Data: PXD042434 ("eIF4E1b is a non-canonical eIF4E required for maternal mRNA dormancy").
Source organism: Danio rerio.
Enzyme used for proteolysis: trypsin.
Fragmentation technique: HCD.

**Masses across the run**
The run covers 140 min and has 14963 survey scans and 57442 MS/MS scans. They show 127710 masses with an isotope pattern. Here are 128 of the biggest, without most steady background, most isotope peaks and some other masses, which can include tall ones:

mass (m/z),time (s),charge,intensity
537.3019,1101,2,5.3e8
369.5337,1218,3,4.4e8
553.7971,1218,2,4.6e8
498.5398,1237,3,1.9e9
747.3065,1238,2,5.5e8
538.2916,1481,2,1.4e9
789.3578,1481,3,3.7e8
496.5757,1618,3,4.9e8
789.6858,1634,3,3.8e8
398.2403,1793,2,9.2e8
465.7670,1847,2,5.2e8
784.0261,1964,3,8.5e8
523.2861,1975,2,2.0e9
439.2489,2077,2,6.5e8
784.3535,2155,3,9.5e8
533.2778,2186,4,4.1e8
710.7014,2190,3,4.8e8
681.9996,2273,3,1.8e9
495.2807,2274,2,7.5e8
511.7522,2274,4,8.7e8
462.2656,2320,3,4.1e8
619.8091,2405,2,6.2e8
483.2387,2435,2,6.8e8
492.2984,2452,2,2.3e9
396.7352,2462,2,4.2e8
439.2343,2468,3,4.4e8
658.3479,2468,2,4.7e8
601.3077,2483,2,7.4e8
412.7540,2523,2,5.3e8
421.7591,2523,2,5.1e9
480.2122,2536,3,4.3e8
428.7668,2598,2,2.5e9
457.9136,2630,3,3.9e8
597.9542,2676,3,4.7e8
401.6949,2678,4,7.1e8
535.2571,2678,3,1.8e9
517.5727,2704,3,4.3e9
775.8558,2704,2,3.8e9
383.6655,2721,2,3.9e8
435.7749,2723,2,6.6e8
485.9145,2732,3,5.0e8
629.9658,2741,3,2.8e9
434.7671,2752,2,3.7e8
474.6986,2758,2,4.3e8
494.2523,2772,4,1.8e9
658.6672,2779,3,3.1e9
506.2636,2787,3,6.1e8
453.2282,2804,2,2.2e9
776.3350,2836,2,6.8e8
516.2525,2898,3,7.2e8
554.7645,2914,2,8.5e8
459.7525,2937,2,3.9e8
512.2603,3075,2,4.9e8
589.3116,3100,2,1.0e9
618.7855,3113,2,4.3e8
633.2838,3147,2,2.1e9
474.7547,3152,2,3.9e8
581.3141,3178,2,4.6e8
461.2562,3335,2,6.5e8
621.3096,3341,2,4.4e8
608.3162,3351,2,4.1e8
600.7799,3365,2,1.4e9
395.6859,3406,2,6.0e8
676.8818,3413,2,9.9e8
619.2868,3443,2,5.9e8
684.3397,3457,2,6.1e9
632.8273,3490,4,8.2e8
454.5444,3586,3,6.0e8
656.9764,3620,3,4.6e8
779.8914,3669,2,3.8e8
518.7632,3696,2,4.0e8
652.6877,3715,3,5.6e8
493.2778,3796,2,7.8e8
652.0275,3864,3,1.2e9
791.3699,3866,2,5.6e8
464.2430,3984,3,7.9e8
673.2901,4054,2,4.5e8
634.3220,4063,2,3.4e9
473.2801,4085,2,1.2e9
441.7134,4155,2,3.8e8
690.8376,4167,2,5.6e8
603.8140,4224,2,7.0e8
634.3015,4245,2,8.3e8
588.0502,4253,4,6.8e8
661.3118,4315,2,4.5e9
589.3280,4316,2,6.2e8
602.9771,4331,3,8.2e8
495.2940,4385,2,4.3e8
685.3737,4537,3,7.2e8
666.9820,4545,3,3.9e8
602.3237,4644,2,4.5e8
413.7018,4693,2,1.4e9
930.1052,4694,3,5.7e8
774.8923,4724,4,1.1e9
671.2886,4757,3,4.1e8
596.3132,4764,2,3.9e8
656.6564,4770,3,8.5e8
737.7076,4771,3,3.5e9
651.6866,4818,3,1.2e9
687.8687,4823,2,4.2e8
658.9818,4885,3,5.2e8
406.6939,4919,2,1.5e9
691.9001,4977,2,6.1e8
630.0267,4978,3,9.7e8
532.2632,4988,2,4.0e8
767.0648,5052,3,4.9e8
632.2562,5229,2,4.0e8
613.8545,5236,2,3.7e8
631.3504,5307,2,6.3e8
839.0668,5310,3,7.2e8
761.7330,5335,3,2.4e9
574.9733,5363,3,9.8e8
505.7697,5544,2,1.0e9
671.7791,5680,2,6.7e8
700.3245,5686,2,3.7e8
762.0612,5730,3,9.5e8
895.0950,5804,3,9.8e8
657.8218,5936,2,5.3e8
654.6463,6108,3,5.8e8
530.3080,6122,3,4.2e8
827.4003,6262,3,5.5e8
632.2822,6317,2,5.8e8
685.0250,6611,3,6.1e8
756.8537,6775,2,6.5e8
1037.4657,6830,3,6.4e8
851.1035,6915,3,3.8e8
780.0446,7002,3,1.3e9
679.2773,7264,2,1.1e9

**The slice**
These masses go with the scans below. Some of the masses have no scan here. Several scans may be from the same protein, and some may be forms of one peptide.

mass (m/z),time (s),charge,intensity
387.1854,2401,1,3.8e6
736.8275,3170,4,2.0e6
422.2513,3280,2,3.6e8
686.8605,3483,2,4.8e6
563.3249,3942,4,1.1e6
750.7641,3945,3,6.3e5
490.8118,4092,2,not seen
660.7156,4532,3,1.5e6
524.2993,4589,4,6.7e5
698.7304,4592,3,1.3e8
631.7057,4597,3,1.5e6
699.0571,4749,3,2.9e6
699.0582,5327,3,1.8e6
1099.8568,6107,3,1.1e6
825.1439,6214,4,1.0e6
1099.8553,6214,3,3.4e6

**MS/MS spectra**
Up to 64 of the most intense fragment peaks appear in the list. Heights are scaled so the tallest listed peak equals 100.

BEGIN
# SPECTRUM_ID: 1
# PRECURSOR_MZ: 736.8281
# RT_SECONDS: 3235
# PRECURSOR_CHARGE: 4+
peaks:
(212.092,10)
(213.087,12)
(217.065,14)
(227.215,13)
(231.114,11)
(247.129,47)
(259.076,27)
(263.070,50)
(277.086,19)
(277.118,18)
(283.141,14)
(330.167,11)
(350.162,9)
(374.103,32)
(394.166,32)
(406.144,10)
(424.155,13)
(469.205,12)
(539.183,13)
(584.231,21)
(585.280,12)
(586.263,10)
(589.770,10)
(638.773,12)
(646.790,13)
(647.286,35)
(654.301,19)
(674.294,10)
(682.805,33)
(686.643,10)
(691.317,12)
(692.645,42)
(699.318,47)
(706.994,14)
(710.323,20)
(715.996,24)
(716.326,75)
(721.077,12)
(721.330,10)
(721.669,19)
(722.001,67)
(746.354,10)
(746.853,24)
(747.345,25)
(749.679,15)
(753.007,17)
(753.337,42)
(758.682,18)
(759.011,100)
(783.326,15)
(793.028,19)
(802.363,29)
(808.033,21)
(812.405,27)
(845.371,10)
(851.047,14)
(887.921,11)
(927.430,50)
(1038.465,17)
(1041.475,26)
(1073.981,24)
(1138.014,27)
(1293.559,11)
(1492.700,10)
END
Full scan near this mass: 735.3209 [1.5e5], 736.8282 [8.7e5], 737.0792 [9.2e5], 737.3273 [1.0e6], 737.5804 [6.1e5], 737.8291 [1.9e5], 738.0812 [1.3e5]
Peak identities:
247.129 y2 +DI
394.166 y3 +M(+15.99)
585.280 b5
699.318 b6 +N
350.162 b6 2+
812.405 b7 +I
927.430 b8 +N(+0.98)
1041.475 b9 +N
589.770 b10 2+ +H
1293.559 b11 +D
647.286 b11 2+
682.805 b12 2+ +A
1492.700 b13 +K
746.853 b13 2+
887.921 b16 2+ +PGQ
654.301 b18 3+ +GE
1038.465 b19 2+ +D
692.645 b19 3+
1073.981 b20 2+ +A
716.326 b20 3+
1138.014 b21 2+ +Q
759.011 b21 3+
808.033 b22 3+ +F
851.047 b23 3+ +E
330.167 y3-CH4SO
638.773 b11-NH3 2+
674.294 b12-NH3 2+
259.076 EM(+15.99)-H2O internal
263.070 M(+15.99)D internal
277.086 EM(+15.99) internal
277.118 FE internal
283.141 PGQ internal
406.144 FEM(+15.99)-H2O internal
424.155 FEM(+15.99) internal
469.205 PGQGE internal
539.183 FEM(+15.99)D internal
584.231 PGQGED internal
Proposed sequence: RNEANNIN(+0.98)NHDAKPGQGEDAQFEM(+15.99)DI
Posterior probability: 0.95
From: Eukaryotic translation initiation factor 4E-binding protein 2 (eif4ebp2, Q6NYL2)

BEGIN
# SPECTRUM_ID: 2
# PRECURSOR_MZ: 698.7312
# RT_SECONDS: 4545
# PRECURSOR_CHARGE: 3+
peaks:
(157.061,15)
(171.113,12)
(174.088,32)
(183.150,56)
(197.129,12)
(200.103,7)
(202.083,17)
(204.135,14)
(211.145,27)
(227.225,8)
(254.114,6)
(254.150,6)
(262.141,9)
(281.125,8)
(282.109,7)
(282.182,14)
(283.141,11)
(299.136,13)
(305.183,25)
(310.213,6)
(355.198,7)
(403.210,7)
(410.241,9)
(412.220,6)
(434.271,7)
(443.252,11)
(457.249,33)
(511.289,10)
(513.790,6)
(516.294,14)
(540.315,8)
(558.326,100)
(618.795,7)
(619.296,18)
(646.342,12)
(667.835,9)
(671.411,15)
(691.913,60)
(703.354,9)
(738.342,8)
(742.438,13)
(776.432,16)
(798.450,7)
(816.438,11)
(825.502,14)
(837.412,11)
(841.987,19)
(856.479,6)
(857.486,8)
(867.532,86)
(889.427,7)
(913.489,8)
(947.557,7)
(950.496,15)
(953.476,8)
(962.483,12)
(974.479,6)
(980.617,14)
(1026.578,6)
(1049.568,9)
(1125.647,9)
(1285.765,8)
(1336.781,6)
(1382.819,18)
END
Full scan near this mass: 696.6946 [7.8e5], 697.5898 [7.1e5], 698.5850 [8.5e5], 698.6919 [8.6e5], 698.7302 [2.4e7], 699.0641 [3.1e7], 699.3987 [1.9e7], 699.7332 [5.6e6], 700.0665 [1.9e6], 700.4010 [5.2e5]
Peak identities:
204.135 y2 +GK
305.183 y3 +T
558.326 y6 +PGV
671.411 y7 +I
867.532 y9 +PV
434.271 y9 2+
980.617 y10 +L
1285.765 y13 +PAH
1382.819 y14 +P
691.913 y14 2+
742.438 y15 2+ +T
841.987 y17 2+ +AQ
202.083 b2 +NS
299.136 b3 +P
412.220 b4 +I
540.315 y6-H2O
281.125 b3-H2O
282.109 b3-NH3
174.088 a2
183.150 PI-CO internal
197.129 PV internal
200.103 AQ internal
211.145 PI internal
254.150 PGV internal
282.182 PIA internal
310.213 LPV internal
355.198 PGVT internal
403.210 PPAH internal
410.241 PIAQ internal
511.289 PIAQT internal
516.294 PPAHL internal
Proposed sequence: NSPIAQTPPAHLPVIPGVTGK
Posterior probability: 0.99
From: Eukaryotic translation initiation factor 4E-binding protein 2 (eif4ebp2, Q6NYL2)

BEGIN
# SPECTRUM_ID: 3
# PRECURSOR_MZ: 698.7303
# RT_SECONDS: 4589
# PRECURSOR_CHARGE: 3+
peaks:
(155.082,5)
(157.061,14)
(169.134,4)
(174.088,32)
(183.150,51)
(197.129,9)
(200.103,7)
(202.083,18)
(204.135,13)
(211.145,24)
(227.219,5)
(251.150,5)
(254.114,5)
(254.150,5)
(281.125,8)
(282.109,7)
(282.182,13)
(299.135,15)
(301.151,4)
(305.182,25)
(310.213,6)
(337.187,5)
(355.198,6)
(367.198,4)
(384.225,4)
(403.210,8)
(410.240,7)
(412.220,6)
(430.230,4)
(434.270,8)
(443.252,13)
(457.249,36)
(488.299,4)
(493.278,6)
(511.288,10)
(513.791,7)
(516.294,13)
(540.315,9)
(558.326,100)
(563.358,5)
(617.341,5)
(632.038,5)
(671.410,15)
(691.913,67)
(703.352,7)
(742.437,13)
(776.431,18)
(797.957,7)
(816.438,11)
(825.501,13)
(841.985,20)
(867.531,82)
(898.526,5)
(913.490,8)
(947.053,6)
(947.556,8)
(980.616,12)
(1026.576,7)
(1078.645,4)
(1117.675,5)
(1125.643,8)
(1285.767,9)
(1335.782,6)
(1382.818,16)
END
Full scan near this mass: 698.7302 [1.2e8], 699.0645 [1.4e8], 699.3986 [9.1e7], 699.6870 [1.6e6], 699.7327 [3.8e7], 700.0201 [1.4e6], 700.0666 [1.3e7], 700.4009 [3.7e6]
Same precursor as scan 2. Shared peaks include that scan's y9, y9 2+, y10, y13, y14, y14 2+, y15 2+ and y17 2+.
Peak identities:
204.135 y2 +GK
305.182 y3 +T
558.326 y6 +PGV
671.410 y7 +I
867.531 y9 +PV
434.270 y9 2+
980.616 y10 +L
1117.675 y11 +H
1285.767 y13 +PA
1382.818 y14 +P
691.913 y14 2+
742.437 y15 2+ +T
841.985 y17 2+ +AQ
898.526 y18 2+ +I
947.053 y19 2+ +P
202.083 b2 +NS
299.135 b3 +P
412.220 b4 +I
540.315 y6-H2O
797.957 y16-NH3 2+
281.125 b3-H2O
282.109 b3-NH3
174.088 a2
384.225 a4
155.082 PG internal
169.134 PV-CO internal
183.150 PI-CO internal
197.129 PV internal
200.103 AQ internal
211.145 PI internal
251.150 HL internal
254.150 PGV internal
282.182 PIA internal
301.151 AQT internal
310.213 LPV internal
355.198 PGVT internal
367.198 TPPA internal
403.210 PPAH internal
410.240 PIAQ internal
511.288 PIAQT internal
516.294 PPAHL internal
563.358 PVIPGV internal
947.556 y19 2+ M+1
Proposed sequence: NSPIAQTPPAHLPVIPGVTGK
Posterior probability: 0.99
From: Eukaryotic translation initiation factor 4E-binding protein 2 (eif4ebp2, Q6NYL2)

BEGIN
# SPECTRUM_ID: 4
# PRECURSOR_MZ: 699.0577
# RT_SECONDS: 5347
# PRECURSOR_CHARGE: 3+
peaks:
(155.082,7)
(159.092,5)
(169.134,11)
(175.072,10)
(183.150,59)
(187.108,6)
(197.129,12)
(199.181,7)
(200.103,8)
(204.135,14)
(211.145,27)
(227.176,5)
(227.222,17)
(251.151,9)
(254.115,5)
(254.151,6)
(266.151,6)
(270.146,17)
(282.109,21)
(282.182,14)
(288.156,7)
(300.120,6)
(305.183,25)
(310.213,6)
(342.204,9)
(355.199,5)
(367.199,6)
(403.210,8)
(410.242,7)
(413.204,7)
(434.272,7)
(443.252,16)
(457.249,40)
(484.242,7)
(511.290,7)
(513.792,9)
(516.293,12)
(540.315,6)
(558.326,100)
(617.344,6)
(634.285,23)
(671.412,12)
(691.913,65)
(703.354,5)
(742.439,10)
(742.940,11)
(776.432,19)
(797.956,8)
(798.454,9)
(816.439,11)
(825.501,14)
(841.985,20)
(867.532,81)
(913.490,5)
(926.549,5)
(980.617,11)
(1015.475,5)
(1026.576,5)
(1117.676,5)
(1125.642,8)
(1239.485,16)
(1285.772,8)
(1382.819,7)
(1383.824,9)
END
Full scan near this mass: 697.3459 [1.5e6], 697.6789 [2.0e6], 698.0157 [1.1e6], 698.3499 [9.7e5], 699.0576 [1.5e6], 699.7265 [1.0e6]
Against scan 2, the neutral mass is about 0.98 Da heavier. The peaks in common include that scan's y9, y9 2+, y10, y13, y14, y14 2+, y15 2+ and y17 2+. Moved by the same mass: that scan's b3 to 300.120, b4 to 413.204.
Peak identities:
204.135 y2 +GK
305.183 y3 +T
558.326 y6 +PGV
671.412 y7 +I
867.532 y9 +PV
434.272 y9 2+
980.617 y10 +L
1117.676 y11 +H
1285.772 y13 +PA
1382.819 y14 +P
691.913 y14 2+
742.439 y15 2+ +T
841.985 y17 2+ +AQ
300.120 b3 +N(+0.98)SP
413.204 b4 +I
484.242 b5 +A
187.108 y2-NH3
288.156 y3-NH3
540.315 y6-H2O
797.956 y16-NH3 2+
282.109 b3-H2O
175.072 a2
155.082 PG internal
169.134 PV-CO internal
183.150 PI-CO internal
197.129 PV internal
200.103 AQ internal
211.145 PI internal
251.151 HL internal
254.151 PGV internal
266.151 PPA internal
282.182 PIA internal
310.213 LPV internal
355.199 PGVT internal
367.199 TPPA internal
403.210 PPAH internal
410.242 PIAQ internal
511.290 PIAQT internal
516.293 PPAHL internal
742.940 y15 2+ M+1
798.454 y16-NH3 2+ M+1
1383.824 y14 M+1
Proposed sequence: N(+0.98)SPIAQTPPAHLPVIPGVTGK
Posterior probability: 0.98
From: Eukaryotic translation initiation factor 4E-binding protein 2 (eif4ebp2, Q6NYL2)

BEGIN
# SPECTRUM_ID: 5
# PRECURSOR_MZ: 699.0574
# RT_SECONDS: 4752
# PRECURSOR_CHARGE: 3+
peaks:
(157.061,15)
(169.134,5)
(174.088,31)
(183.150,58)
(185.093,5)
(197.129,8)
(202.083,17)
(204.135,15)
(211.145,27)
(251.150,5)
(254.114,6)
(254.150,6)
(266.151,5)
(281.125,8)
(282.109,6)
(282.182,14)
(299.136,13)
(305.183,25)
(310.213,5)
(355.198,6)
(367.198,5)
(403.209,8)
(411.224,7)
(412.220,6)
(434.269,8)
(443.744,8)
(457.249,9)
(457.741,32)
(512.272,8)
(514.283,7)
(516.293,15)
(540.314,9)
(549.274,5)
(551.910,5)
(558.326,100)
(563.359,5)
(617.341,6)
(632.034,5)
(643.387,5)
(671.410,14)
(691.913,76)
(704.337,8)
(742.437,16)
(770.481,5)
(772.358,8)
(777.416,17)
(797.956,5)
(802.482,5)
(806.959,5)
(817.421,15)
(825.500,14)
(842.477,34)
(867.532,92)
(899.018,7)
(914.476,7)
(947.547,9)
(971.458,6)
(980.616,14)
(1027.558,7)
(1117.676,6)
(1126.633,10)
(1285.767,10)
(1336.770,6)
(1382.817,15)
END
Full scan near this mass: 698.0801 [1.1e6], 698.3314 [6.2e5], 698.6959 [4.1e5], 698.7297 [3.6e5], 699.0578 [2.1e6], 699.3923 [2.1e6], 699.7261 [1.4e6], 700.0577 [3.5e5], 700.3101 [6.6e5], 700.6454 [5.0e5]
Same precursor as scan 4, but 10 min earlier. A modification may sit on another residue here, which would move the fragments between the two sites. Recurring here: that scan's y9, y9 2+, y10, y11, y13, y14, y14 2+ and y15 2+.
Peak identities:
204.135 y2 +GK
305.183 y3 +T
558.326 y6 +PGV
671.410 y7 +I
770.481 y8 +V
867.532 y9 +P
434.269 y9 2+
980.616 y10 +L
1117.676 y11 +H
1285.767 y13 +PA
643.387 y13 2+
1382.817 y14 +P
691.913 y14 2+
742.437 y15 2+ +T
806.959 y16 2+ +Q(+0.98)
842.477 y17 2+ +A
899.018 y18 2+ +I
947.547 y19 2+ +P
632.034 y19 3+
202.083 b2 +NS
299.136 b3 +P
412.220 b4 +I
540.314 y6-H2O
797.956 y16-H2O 2+
281.125 b3-H2O
282.109 b3-NH3
549.274 b11-H2O 2+
174.088 a2
169.134 PV-CO internal
183.150 PI-CO internal
185.093 SP internal
197.129 PV internal
211.145 PI internal
251.150 HL internal
254.150 PGV internal
266.151 PPA internal
282.182 PIA internal
310.213 LPV internal
355.198 PGVT internal
367.198 TPPA internal
403.209 PPAH internal
411.224 PIAQ(+0.98) internal
512.272 PIAQ(+0.98)T internal
516.293 PPAHL internal
563.359 PVIPGV internal
Proposed sequence: NSPIAQ(+0.98)TPPAHLPVIPGVTGK
Posterior probability: 0.99
From: Eukaryotic translation initiation factor 4E-binding protein 2 (eif4ebp2, Q6NYL2)

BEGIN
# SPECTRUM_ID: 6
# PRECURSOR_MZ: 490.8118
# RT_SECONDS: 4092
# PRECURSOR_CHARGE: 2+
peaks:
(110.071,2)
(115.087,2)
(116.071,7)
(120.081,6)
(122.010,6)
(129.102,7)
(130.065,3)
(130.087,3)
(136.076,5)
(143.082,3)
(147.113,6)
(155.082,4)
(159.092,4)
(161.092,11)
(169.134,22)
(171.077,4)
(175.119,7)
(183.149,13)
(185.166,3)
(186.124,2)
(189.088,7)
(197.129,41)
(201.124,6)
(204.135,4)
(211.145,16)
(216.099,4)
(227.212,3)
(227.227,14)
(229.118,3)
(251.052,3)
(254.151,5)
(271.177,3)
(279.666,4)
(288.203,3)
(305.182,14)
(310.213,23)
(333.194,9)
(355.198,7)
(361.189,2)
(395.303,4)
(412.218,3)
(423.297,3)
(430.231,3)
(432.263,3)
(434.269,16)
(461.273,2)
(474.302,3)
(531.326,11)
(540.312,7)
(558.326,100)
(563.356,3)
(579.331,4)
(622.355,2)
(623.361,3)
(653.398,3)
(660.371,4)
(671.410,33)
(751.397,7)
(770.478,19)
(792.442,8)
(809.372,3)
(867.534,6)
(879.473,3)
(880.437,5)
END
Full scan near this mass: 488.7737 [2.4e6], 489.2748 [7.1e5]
Against scan 3, the neutral mass is about 1113.56 Da lighter. Shared peaks include scan 3's y2, y3, y6, y7, y9 and y9 2+.
Peak identities:
147.113 y1 +K
204.135 y2 +G
305.182 y3 +T
461.273 y5 +GV
558.326 y6 +P
279.666 y6 2+
671.410 y7 +I
770.478 y8 +V
867.534 y9 +P
434.269 y9 2+
211.145 b2 +LP
310.213 b3 +V
423.297 b4 +I
129.102 y1-H2O
130.087 y1-NH3
186.124 y2-H2O
540.312 y6-H2O
653.398 y7-H2O
183.149 a2
395.303 a4
155.082 PG internal
169.134 PV-CO internal
197.129 PV internal
201.124 VT internal
254.151 PGV internal
355.198 PGVT internal
412.218 PGVTG internal
563.356 PVIPGV internal
Proposed sequence: LPVIPGVTGK
Posterior probability: 0.99
From: Eukaryotic translation initiation factor 4E-binding protein 2 (eif4ebp2, Q6NYL2)

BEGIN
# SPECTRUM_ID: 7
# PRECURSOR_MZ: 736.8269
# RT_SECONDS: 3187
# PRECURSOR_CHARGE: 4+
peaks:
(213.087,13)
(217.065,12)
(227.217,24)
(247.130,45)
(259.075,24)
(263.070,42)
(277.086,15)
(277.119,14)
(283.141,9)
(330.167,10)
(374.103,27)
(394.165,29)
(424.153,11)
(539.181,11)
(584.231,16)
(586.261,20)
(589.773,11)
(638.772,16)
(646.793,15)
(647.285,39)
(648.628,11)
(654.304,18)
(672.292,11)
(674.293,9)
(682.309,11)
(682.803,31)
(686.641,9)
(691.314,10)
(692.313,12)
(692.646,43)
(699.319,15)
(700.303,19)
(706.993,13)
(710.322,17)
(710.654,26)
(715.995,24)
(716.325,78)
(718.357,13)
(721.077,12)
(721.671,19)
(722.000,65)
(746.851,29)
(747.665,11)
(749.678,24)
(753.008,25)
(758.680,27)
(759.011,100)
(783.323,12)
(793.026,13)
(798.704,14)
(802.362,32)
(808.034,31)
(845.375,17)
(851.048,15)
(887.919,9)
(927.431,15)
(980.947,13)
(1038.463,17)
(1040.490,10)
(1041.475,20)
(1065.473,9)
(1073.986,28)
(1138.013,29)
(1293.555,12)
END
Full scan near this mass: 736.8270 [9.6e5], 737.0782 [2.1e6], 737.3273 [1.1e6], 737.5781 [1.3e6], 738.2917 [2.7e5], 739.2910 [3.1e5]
Same precursor as scan 1. A modification may sit on another residue here, which would move the fragments between the two sites. The peaks in common include scan 1's b20 2+, b20 3+, b21 2+, b21 3+, b22 3+, b23 3+, y2 and y3.
Peak identities:
247.130 y2 +DI
394.165 y3 +M(+15.99)
586.261 b5
700.303 b6 +N
927.431 b8 +IN
1041.475 b9 +N
589.773 b10 2+ +H
1293.555 b11 +D
647.285 b11 2+
682.803 b12 2+ +A
746.851 b13 2+ +K
887.919 b16 2+ +PGQ
980.947 b18 2+ +GE
654.304 b18 3+
1038.463 b19 2+ +D
692.646 b19 3+
1073.986 b20 2+ +A
716.325 b20 3+
1138.013 b21 2+ +Q
759.011 b21 3+
808.034 b22 3+ +F
851.048 b23 3+ +E
330.167 y3-CH4SO
638.772 b11-NH3 2+
674.293 b12-NH3 2+
1065.473 b20-NH3 2+
259.075 EM(+15.99)-H2O internal
263.070 M(+15.99)D internal
277.086 EM(+15.99) internal
277.119 FE internal
283.141 PGQ internal
424.153 FEM(+15.99) internal
539.181 FEM(+15.99)D internal
584.231 PGQGED internal
Proposed sequence: RNEAN(+0.98)NINNHDAKPGQGEDAQFEM(+15.99)DI
Posterior probability: 0.50
Other candidates: RN(+0.98)EANNINNHDAKPGQGEDAQFEM(+15.99)DI - 0.40
The site of the modification is ambiguous.
From: Eukaryotic translation initiation factor 4E-binding protein 2 (eif4ebp2, Q6NYL2)

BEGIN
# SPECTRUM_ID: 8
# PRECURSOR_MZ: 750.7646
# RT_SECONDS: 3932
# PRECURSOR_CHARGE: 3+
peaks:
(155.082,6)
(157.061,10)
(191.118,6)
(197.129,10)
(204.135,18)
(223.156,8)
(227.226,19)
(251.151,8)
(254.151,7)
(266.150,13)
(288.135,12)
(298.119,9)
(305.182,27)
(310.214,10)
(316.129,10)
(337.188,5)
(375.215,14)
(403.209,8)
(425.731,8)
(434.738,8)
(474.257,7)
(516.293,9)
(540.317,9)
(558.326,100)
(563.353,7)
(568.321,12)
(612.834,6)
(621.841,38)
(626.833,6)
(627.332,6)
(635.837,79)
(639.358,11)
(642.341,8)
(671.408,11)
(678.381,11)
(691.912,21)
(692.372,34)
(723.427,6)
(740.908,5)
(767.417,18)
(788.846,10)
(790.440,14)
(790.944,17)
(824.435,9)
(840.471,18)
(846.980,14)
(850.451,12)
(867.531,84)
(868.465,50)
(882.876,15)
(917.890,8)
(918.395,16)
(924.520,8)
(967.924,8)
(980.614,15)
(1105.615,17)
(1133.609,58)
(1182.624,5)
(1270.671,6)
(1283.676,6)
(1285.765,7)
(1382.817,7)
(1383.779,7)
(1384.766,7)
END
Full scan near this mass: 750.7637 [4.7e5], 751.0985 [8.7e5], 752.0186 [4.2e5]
Relative to scan 2, the neutral mass is about 156.10 Da heavier. The peaks in common include that scan's y3, y6, y7, y9, y10, y13, y14 and y14 2+. Moved by the same mass: scan 2's b4 to 568.321 (b5 here).
Peak identities:
204.135 y2 +GK
305.182 y3 +T
558.326 y6 +PGV
671.408 y7 +I
867.531 y9 +PV
980.614 y10 +L
1285.765 y13 +PAH
1382.817 y14 +P
691.912 y14 2+
568.321 b5
639.358 b6 +A
767.417 b7 +Q
868.465 b8 +T
434.738 b8 2+
1133.609 b11 +PPA
1270.671 b12 +H
635.837 b12 2+
740.908 b14 2+ +LP
790.440 b15 2+ +V
846.980 b16 2+ +I
540.317 y6-H2O
850.451 b8-H2O
425.731 b8-H2O 2+
474.257 b9-H2O 2+
626.833 b12-H2O 2+
840.471 a8
1105.615 a11
155.082 PG internal
197.129 PV internal
223.156 HL-CO internal
251.151 HL internal
254.151 PGV internal
266.150 PPA internal
310.214 LPV internal
403.209 PPAH internal
516.293 PPAHL internal
563.353 PVIPGV internal
627.332 b12-H2O 2+ M+1
790.944 b15 2+ M+1
Proposed sequence: RNSPIAQTPPAHLPVIPGVTGK
Posterior probability: 0.99
From: Eukaryotic translation initiation factor 4E-binding protein 2 (eif4ebp2, Q6NYL2)

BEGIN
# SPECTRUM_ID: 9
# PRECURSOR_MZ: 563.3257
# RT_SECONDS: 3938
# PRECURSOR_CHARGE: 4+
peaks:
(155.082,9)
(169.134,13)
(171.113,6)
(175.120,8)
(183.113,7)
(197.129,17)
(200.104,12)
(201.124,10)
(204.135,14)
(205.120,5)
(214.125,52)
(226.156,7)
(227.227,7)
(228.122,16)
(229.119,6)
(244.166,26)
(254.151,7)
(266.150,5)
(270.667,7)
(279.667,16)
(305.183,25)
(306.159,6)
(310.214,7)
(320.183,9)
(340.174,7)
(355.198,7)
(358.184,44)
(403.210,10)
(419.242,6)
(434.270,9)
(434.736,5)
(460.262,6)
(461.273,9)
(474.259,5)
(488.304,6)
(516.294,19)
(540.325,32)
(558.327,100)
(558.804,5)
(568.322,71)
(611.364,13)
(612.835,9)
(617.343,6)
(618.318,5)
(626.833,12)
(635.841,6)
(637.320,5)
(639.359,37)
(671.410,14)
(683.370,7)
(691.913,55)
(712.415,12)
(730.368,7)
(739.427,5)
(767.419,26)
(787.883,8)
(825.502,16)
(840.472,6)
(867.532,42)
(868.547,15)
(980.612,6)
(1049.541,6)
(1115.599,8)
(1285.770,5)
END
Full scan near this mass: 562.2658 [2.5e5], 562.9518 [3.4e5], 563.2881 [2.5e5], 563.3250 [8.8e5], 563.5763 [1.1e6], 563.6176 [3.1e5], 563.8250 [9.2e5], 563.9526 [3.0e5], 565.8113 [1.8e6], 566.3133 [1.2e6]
The same neutral mass as scan 8, in a different charge state and at about the same time. The peaks in common include that scan's y2, y3, y6, y7, y9, y10, y13 and y14 2+.
Peak identities:
204.135 y2 +GK
305.183 y3 +T
461.273 y5 +GV
558.327 y6 +P
279.667 y6 2+
671.410 y7 +I
867.532 y9 +PV
434.270 y9 2+
980.612 y10 +L
1285.770 y13 +PAH
691.913 y14 2+ +P
358.184 b3 +RNS
228.122 b4 2+ +P
568.322 b5 +I
639.359 b6 +A
320.183 b6 2+
767.419 b7 +Q
434.736 b8 2+ +T
635.841 b12 2+
340.174 b3-H2O
474.259 b9-H2O 2+
1115.599 b11-H2O
626.833 b12-H2O 2+
683.370 b13-H2O 2+
540.325 a5
611.364 a6
739.427 a7
155.082 PG internal
169.134 PV-CO internal
183.113 VT-H2O internal
197.129 PV internal
200.104 AQ internal
201.124 VT internal
254.151 PGV internal
266.150 PPA internal
306.159 PAH internal
310.214 LPV internal
355.198 PGVT internal
403.210 PPAH internal
419.242 PAHL internal
516.294 PPAHL internal
Proposed sequence: RNSPIAQTPPAHLPVIPGVTGK
Posterior probability: 0.99
From: Eukaryotic translation initiation factor 4E-binding protein 2 (eif4ebp2, Q6NYL2)

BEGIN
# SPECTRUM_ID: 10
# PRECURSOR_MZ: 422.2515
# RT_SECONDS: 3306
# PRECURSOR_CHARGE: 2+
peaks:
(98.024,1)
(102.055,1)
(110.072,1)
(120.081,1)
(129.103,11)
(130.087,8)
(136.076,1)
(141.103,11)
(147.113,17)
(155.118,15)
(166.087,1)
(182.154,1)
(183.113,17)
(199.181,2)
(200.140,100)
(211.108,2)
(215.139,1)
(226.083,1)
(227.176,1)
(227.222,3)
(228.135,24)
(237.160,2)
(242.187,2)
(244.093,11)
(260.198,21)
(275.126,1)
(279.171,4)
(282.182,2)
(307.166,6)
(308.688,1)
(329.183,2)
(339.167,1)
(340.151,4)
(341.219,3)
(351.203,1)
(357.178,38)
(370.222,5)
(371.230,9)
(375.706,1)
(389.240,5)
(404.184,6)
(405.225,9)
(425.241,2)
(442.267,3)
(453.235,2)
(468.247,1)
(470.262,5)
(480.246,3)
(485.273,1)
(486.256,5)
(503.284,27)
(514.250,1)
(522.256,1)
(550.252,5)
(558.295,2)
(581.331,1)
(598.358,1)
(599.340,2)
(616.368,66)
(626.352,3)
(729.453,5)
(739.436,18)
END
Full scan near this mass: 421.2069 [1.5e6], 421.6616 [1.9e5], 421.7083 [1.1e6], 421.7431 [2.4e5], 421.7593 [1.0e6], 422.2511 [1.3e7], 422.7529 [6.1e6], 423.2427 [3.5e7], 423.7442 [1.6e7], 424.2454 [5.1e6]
Peak identities:
147.113 y1 +K
260.198 y2 +I
389.240 y3 +E
503.284 y4 +N
616.368 y5 +L
308.688 y5 2+
729.453 y6 +I
228.135 b2 +NI
341.219 b3 +L
129.103 y1-H2O
130.087 y1-NH3
242.187 y2-H2O
371.230 y3-H2O
485.273 y4-H2O
486.256 y4-NH3
598.358 y5-H2O
599.340 y5-NH3
211.108 b2-NH3
200.140 a2
199.181 IL-CO internal
226.083 NE-H2O internal
227.176 IL internal
244.093 NE internal
339.167 LNE-H2O internal
357.178 LNE internal
470.262 ILNE internal
102.055 Imm-E
Proposed sequence: NILNEIK
Posterior probability: 0.99
From: Eukaryotic translation initiation factor 4E-binding protein 2 (eif4ebp2, Q6NYL2)

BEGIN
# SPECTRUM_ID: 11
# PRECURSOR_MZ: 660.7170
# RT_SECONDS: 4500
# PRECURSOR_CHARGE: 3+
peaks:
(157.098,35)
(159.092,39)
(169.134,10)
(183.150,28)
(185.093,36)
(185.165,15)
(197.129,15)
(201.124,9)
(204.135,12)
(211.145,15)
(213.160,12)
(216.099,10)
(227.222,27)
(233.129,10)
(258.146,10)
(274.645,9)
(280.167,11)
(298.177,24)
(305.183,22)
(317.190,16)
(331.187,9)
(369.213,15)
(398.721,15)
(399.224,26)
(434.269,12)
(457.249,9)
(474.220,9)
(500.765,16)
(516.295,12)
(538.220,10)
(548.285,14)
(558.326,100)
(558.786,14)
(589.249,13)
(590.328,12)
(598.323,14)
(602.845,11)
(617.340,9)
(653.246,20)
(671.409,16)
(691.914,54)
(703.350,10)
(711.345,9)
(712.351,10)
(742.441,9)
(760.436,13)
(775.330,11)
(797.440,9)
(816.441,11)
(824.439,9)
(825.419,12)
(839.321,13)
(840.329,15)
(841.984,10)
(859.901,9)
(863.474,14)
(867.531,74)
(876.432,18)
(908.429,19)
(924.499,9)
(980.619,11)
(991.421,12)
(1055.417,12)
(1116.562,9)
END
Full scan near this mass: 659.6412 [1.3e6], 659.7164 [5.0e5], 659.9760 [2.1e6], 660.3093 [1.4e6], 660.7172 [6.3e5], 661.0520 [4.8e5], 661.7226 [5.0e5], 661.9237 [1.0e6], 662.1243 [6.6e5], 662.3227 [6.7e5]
Relative to scan 3, this peptide measures about 114.04 Da lighter. The peaks in common include scan 3's y6, y7, y9, y9 2+, y10, y14 2+, y15 2+ and y17 2+. Shifted by that mass: scan 3's b3 to 185.093 (b2 here), b4 to 298.177 (b3 here).
Peak identities:
204.135 y2 +GK
305.183 y3 +T
558.326 y6 +PGV
671.409 y7 +I
867.531 y9 +PV
434.269 y9 2+
980.619 y10 +L
691.914 y14 2+
742.441 y15 2+ +T
841.984 y17 2+ +AQ
185.093 b2 +SP
298.177 b3 +I
369.213 b4 +A
598.323 b6 +QT
500.765 b10 2+
760.436 b15 2+
280.167 b3-H2O
157.098 a2
169.134 PV-CO internal
183.150 PI-CO internal
185.165 VI-CO internal
197.129 PV internal
201.124 VT internal
211.145 PI internal
213.160 VI internal
258.146 GVT internal
516.295 PPAHL internal
Proposed sequence: SPIAQTPPAHLPVIPGVTGK
Posterior probability: 0.99
From: Eukaryotic translation initiation factor 4E-binding protein 2 (eif4ebp2, Q6NYL2)

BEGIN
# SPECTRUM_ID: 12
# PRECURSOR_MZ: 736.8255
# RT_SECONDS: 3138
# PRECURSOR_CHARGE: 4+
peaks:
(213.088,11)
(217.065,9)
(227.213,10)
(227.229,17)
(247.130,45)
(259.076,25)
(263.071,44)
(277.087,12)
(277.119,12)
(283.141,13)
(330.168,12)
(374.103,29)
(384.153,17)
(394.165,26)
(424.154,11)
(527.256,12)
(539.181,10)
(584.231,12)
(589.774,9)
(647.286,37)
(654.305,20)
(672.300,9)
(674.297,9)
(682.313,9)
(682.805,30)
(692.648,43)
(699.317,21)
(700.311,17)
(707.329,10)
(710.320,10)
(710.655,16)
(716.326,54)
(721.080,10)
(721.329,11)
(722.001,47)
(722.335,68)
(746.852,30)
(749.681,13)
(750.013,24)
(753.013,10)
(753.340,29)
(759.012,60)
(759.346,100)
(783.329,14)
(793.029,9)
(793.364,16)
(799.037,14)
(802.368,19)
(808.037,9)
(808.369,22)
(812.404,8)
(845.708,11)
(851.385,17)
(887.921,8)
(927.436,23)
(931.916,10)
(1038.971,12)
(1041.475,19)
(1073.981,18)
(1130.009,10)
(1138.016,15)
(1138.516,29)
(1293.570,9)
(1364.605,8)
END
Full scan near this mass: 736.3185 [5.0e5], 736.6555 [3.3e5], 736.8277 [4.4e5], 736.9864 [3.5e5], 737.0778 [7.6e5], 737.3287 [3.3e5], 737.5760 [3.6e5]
The same precursor as scan 1, but 2 min earlier. The peaks in common include that scan's b19 3+, b20 2+, b20 3+, b21 2+, b21 3+, b22 3+, y2 and y3.
Peak identities:
247.130 y2 +DI
394.165 y3 +M(+15.99)
699.317 b6
812.404 b7 +I
927.436 b8 +N(+0.98)
1041.475 b9 +N
589.774 b10 2+ +H
1293.570 b11 +D
647.286 b11 2+
1364.605 b12 +A
682.805 b12 2+
746.852 b13 2+ +K
887.921 b16 2+ +PGQ
654.305 b18 3+ +GE
692.648 b19 3+ +D
1073.981 b20 2+ +A
716.326 b20 3+
1138.016 b21 2+ +Q
759.012 b21 3+
808.037 b22 3+ +F
330.168 y3-CH4SO
674.297 b12-NH3 2+
283.141 PGQ internal
424.154 FEM(+15.99) internal
539.181 FEM(+15.99)D internal
584.231 PGQGED internal
759.346 b21 3+ M+1
808.369 b22 3+ M+1
1138.516 b21 2+ M+1
Proposed sequence: RNEANNIN(+0.98)NHDAKPGQGEDAQFEM(+15.99)DI
Posterior probability: 0.85
From: Eukaryotic translation initiation factor 4E-binding protein 2 (eif4ebp2, Q6NYL2)

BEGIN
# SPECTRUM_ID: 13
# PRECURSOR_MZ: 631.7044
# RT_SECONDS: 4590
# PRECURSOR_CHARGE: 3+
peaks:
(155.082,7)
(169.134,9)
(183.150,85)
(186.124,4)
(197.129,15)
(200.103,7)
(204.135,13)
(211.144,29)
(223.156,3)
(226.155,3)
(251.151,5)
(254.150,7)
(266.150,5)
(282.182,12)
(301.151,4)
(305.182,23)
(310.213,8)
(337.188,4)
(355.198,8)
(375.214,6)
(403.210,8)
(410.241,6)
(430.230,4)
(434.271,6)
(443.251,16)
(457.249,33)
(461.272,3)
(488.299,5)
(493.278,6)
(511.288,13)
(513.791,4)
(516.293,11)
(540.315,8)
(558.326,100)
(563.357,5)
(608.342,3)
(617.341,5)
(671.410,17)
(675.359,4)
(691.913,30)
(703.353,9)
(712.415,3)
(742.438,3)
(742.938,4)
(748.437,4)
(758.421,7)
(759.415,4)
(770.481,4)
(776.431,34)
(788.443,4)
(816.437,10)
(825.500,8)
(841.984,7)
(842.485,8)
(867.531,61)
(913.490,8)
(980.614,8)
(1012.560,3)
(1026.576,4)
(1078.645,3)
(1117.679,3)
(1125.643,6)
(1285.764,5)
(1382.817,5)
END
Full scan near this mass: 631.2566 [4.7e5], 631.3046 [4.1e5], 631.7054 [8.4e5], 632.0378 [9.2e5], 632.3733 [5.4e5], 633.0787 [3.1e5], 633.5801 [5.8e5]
Relative to scan 11, this peptide measures about 87.04 Da lighter. Shared peaks include that scan's y6, y7, y9, y9 2+, y10, y14 2+, y15 2+ and y17 2+. Shifted by that mass, divided by the ion's charge: that scan's b3 to 211.144 (b2 here), b4 to 282.182 (b3 here), b6 to 511.288 (b5 here), b10 2+ to 457.249 (b9 2+ here).
Peak identities:
204.135 y2 +GK
305.182 y3 +T
461.272 y5 +GV
558.326 y6 +P
671.410 y7 +I
770.481 y8 +V
867.531 y9 +P
434.271 y9 2+
980.614 y10 +L
1117.679 y11 +H
1285.764 y13 +PA
1382.817 y14 +P
691.913 y14 2+
742.438 y15 2+ +T
841.984 y17 2+ +AQ
211.144 b2 +PI
282.182 b3 +A
410.241 b4 +Q
511.288 b5 +T
608.342 b6 +P
776.431 b8 +PA
913.490 b9 +H
457.249 b9 2+
1026.576 b10 +L
513.791 b10 2+
186.124 y2-H2O
540.315 y6-H2O
493.278 b5-H2O
758.421 b8-H2O
183.150 a2
748.437 a8
155.082 PG internal
169.134 PV-CO internal
197.129 PV internal
200.103 AQ internal
223.156 HL-CO internal
251.151 HL internal
254.150 PGV internal
266.150 PPA internal
301.151 AQT internal
310.213 LPV internal
355.198 PGVT internal
403.210 PPAH internal
516.293 PPAHL internal
563.357 PVIPGV internal
742.938 y15 2+ M+1
842.485 y17 2+ M+1
Proposed sequence: PIAQTPPAHLPVIPGVTGK
Posterior probability: 0.99
From: Eukaryotic translation initiation factor 4E-binding protein 2 (eif4ebp2, Q6NYL2)

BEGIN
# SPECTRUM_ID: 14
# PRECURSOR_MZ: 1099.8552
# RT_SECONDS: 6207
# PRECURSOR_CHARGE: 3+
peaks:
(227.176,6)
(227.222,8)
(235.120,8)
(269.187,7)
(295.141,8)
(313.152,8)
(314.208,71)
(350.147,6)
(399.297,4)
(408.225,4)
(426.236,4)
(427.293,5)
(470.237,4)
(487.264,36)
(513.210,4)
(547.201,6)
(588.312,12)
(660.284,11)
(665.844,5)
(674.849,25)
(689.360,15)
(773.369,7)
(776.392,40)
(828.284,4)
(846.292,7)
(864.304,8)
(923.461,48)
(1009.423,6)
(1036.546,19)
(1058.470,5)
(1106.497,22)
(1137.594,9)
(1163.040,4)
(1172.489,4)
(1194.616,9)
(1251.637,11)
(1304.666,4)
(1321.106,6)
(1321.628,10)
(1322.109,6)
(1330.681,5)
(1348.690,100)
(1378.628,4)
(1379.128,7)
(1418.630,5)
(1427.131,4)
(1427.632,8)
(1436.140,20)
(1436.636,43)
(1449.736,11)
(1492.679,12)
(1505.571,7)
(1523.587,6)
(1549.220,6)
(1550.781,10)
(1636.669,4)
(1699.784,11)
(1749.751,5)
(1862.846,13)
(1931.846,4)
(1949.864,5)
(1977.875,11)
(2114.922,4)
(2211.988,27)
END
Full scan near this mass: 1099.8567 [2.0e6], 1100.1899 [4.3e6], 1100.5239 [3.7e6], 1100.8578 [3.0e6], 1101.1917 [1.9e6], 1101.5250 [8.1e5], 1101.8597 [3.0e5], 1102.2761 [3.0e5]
Peak identities:
487.264 y5
588.312 y6 +T
689.360 y7 +T
776.392 y8 +S
923.461 y9 +F
1036.546 y10 +L
1137.594 y11 +T
1194.616 y12 +G
1251.637 y13 +G
1348.690 y14 +P
674.849 y14 2+
1449.736 y15 +T
1550.781 y16 +T
1699.784 y17 +C[+45.9877]
1862.846 y18 +Y
1977.875 y19 +D
2114.922 y20 +H
2211.988 y21 +P
1106.497 y21 2+
1163.040 y22 2+ +L
1321.106 y25 2+ +STQ
1378.628 y26 2+ +D
1436.140 y27 2+ +N[+0.9840]
1492.679 y28 2+ +I
1549.220 y29 2+ +L
314.208 b3 +TVL
427.293 b4 +I
1949.864 b17
470.237 y5-NH3
1330.681 y14-H2O
665.844 y14-H2O 2+
1427.131 y27-H2O 2+
1427.632 y27-NH3 2+
1931.846 b17-H2O
399.297 a4
227.176 LI internal
235.120 PH internal
313.152 TPGG internal
350.147 PHD internal
426.236 PGGTL internal
513.210 PHDY internal
1379.128 y26 2+ M+1
1436.636 y27 2+ M+1
Proposed sequence: TVLIN[+0.9840]DSTQLPHDYC[+45.9877]TTPGGTLFSTTPGGTR
Posterior probability: 0.85
From: Eukaryotic translation initiation factor 4E-binding protein 2 (eif4ebp2, Q6NYL2)

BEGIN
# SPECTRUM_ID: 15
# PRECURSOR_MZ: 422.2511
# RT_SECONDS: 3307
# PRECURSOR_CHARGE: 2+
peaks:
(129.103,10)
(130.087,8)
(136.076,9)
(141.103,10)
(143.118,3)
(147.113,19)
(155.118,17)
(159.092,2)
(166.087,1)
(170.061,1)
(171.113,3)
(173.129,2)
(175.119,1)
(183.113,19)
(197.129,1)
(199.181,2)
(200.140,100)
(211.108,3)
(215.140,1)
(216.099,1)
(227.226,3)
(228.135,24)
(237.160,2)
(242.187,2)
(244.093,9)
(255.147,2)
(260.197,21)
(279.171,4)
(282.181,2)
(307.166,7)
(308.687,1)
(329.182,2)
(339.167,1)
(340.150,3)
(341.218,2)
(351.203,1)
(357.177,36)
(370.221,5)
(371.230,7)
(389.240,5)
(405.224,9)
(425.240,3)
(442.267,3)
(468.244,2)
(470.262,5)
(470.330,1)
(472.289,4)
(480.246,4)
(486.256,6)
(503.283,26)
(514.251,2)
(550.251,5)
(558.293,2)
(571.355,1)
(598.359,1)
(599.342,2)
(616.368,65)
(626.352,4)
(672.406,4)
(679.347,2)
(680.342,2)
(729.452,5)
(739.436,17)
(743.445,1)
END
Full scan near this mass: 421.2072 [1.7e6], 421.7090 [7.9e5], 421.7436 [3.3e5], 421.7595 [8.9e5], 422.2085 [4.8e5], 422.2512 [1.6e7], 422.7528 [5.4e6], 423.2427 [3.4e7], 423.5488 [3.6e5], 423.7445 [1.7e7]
The same precursor as scan 10 and at about the same time. Shared peaks include scan 10's b3, y1, y2, y3, y4, y5, y5 2+ and y6.
Peak identities:
147.113 y1 +K
260.197 y2 +I
389.240 y3 +E
503.283 y4 +N
616.368 y5 +L
308.687 y5 2+
729.452 y6 +I
228.135 b2 +NI
341.218 b3 +L
129.103 y1-H2O
130.087 y1-NH3
242.187 y2-H2O
371.230 y3-H2O
486.256 y4-NH3
598.359 y5-H2O
599.342 y5-NH3
211.108 b2-NH3
200.140 a2
216.099 NE-CO internal
244.093 NE internal
339.167 LNE-H2O internal
357.177 LNE internal
470.262 ILNE internal
Proposed sequence: NILNEIK
Posterior probability: 0.99
From: Eukaryotic translation initiation factor 4E-binding protein 2 (eif4ebp2, Q6NYL2)

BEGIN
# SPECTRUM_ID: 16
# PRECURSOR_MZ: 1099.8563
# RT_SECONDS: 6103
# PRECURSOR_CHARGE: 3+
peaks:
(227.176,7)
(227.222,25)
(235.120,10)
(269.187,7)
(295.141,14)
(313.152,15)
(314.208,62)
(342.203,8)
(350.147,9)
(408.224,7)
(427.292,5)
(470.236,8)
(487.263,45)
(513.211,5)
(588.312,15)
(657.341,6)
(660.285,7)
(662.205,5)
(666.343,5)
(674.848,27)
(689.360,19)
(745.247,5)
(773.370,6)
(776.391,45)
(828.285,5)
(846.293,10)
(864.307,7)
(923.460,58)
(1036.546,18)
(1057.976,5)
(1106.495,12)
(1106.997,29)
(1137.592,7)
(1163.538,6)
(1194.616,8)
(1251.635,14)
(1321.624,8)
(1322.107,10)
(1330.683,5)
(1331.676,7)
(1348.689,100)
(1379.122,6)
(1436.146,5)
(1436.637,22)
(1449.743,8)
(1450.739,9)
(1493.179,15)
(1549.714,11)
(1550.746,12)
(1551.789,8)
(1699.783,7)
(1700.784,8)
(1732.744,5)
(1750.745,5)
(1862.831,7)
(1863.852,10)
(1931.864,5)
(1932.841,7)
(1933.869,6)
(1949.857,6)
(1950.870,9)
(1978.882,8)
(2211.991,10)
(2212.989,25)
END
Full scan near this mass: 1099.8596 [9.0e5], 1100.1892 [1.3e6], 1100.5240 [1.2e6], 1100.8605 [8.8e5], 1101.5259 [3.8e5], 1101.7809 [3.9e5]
Same precursor as scan 14, but 2 min earlier. Shared peaks include scan 14's y14, y14 2+, y15, y17, y18, y21, y21 2+ and y27 2+.
Peak identities:
487.263 y5
588.312 y6 +T
689.360 y7 +T
776.391 y8 +S
923.460 y9 +F
1036.546 y10 +L
1137.592 y11 +T
1194.616 y12 +G
1251.635 y13 +G
1348.689 y14 +P
674.848 y14 2+
1449.743 y15 +T
1699.783 y17 +C[+45.9877]T
1862.831 y18 +Y
1057.976 y20 2+ +HD
2211.991 y21 +P
1106.495 y21 2+
1436.146 y27 2+
314.208 b3 +TVL
427.292 b4 +I
657.341 b6 +N[+0.9840]D
1949.857 b17
470.236 y5-NH3
1330.683 y14-H2O
1931.864 b17-H2O
1932.841 b17-NH3
227.176 LI internal
235.120 PH internal
313.152 TPGG internal
342.203 LIN[+0.9840] internal
350.147 PHD internal
513.211 PHDY internal
662.205 PHDYC[+45.9877] internal
1106.997 y21 2+ M+1
1331.676 y14-H2O M+1
1450.739 y15 M+1
1700.784 y17 M+1
1950.870 b17 M+1
2212.989 y21 M+1
Proposed sequence: TVLIN[+0.9840]DSTQLPHDYC[+45.9877]TTPGGTLFSTTPGGTR
Posterior probability: 0.50
Other candidates: TVLINDSTQ[+0.9840]LPHDYC[+45.9877]TTPGGTLFSTTPGGTR - 0.20
The site of the modification is ambiguous.
From: Eukaryotic translation initiation factor 4E-binding protein 2 (eif4ebp2, Q6NYL2), if the peptide is right

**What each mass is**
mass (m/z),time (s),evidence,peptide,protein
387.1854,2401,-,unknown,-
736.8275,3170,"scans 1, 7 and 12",RNEANNIN(+0.98)NHDAKPGQGEDAQFEM(+15.99)DI,eif4ebp2
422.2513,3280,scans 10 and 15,NILNEIK,eif4ebp2
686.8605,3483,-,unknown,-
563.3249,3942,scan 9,RNSPIAQTPPAHLPVIPGVTGK,eif4ebp2
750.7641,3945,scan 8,RNSPIAQTPPAHLPVIPGVTGK,eif4ebp2
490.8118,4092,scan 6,LPVIPGVTGK,eif4ebp2
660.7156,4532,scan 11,SPIAQTPPAHLPVIPGVTGK,eif4ebp2
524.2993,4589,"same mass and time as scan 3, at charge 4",NSPIAQTPPAHLPVIPGVTGK,eif4ebp2
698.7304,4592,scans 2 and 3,NSPIAQTPPAHLPVIPGVTGK,eif4ebp2
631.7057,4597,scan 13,PIAQTPPAHLPVIPGVTGK,eif4ebp2
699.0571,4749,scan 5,NSPIAQ(+0.98)TPPAHLPVIPGVTGK,eif4ebp2
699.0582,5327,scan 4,N(+0.98)SPIAQTPPAHLPVIPGVTGK,eif4ebp2
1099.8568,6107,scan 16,TVLIN[+0.9840]DSTQLPHDYC[+45.9877]TTPGGTLFSTTPGGTR (uncertain),"eif4ebp2, if the peptide is right"
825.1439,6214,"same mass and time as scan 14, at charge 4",TVLIN[+0.9840]DSTQLPHDYC[+45.9877]TTPGGTLFSTTPGGTR,eif4ebp2
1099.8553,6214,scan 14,TVLIN[+0.9840]DSTQLPHDYC[+45.9877]TTPGGTLFSTTPGGTR,eif4ebp2

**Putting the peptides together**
- Scans 1, 2, 3, 4, 5, 6, 7, 8, 9, 10, 11, 12, 13, 14 and 15: 8 peptides of Eukaryotic translation initiation factor 4E-binding protein 2 (eif4ebp2, Q6NYL2). These scans cover residues 17-47 and 59-113 of its 113 residues. Scan 16 may belong here too.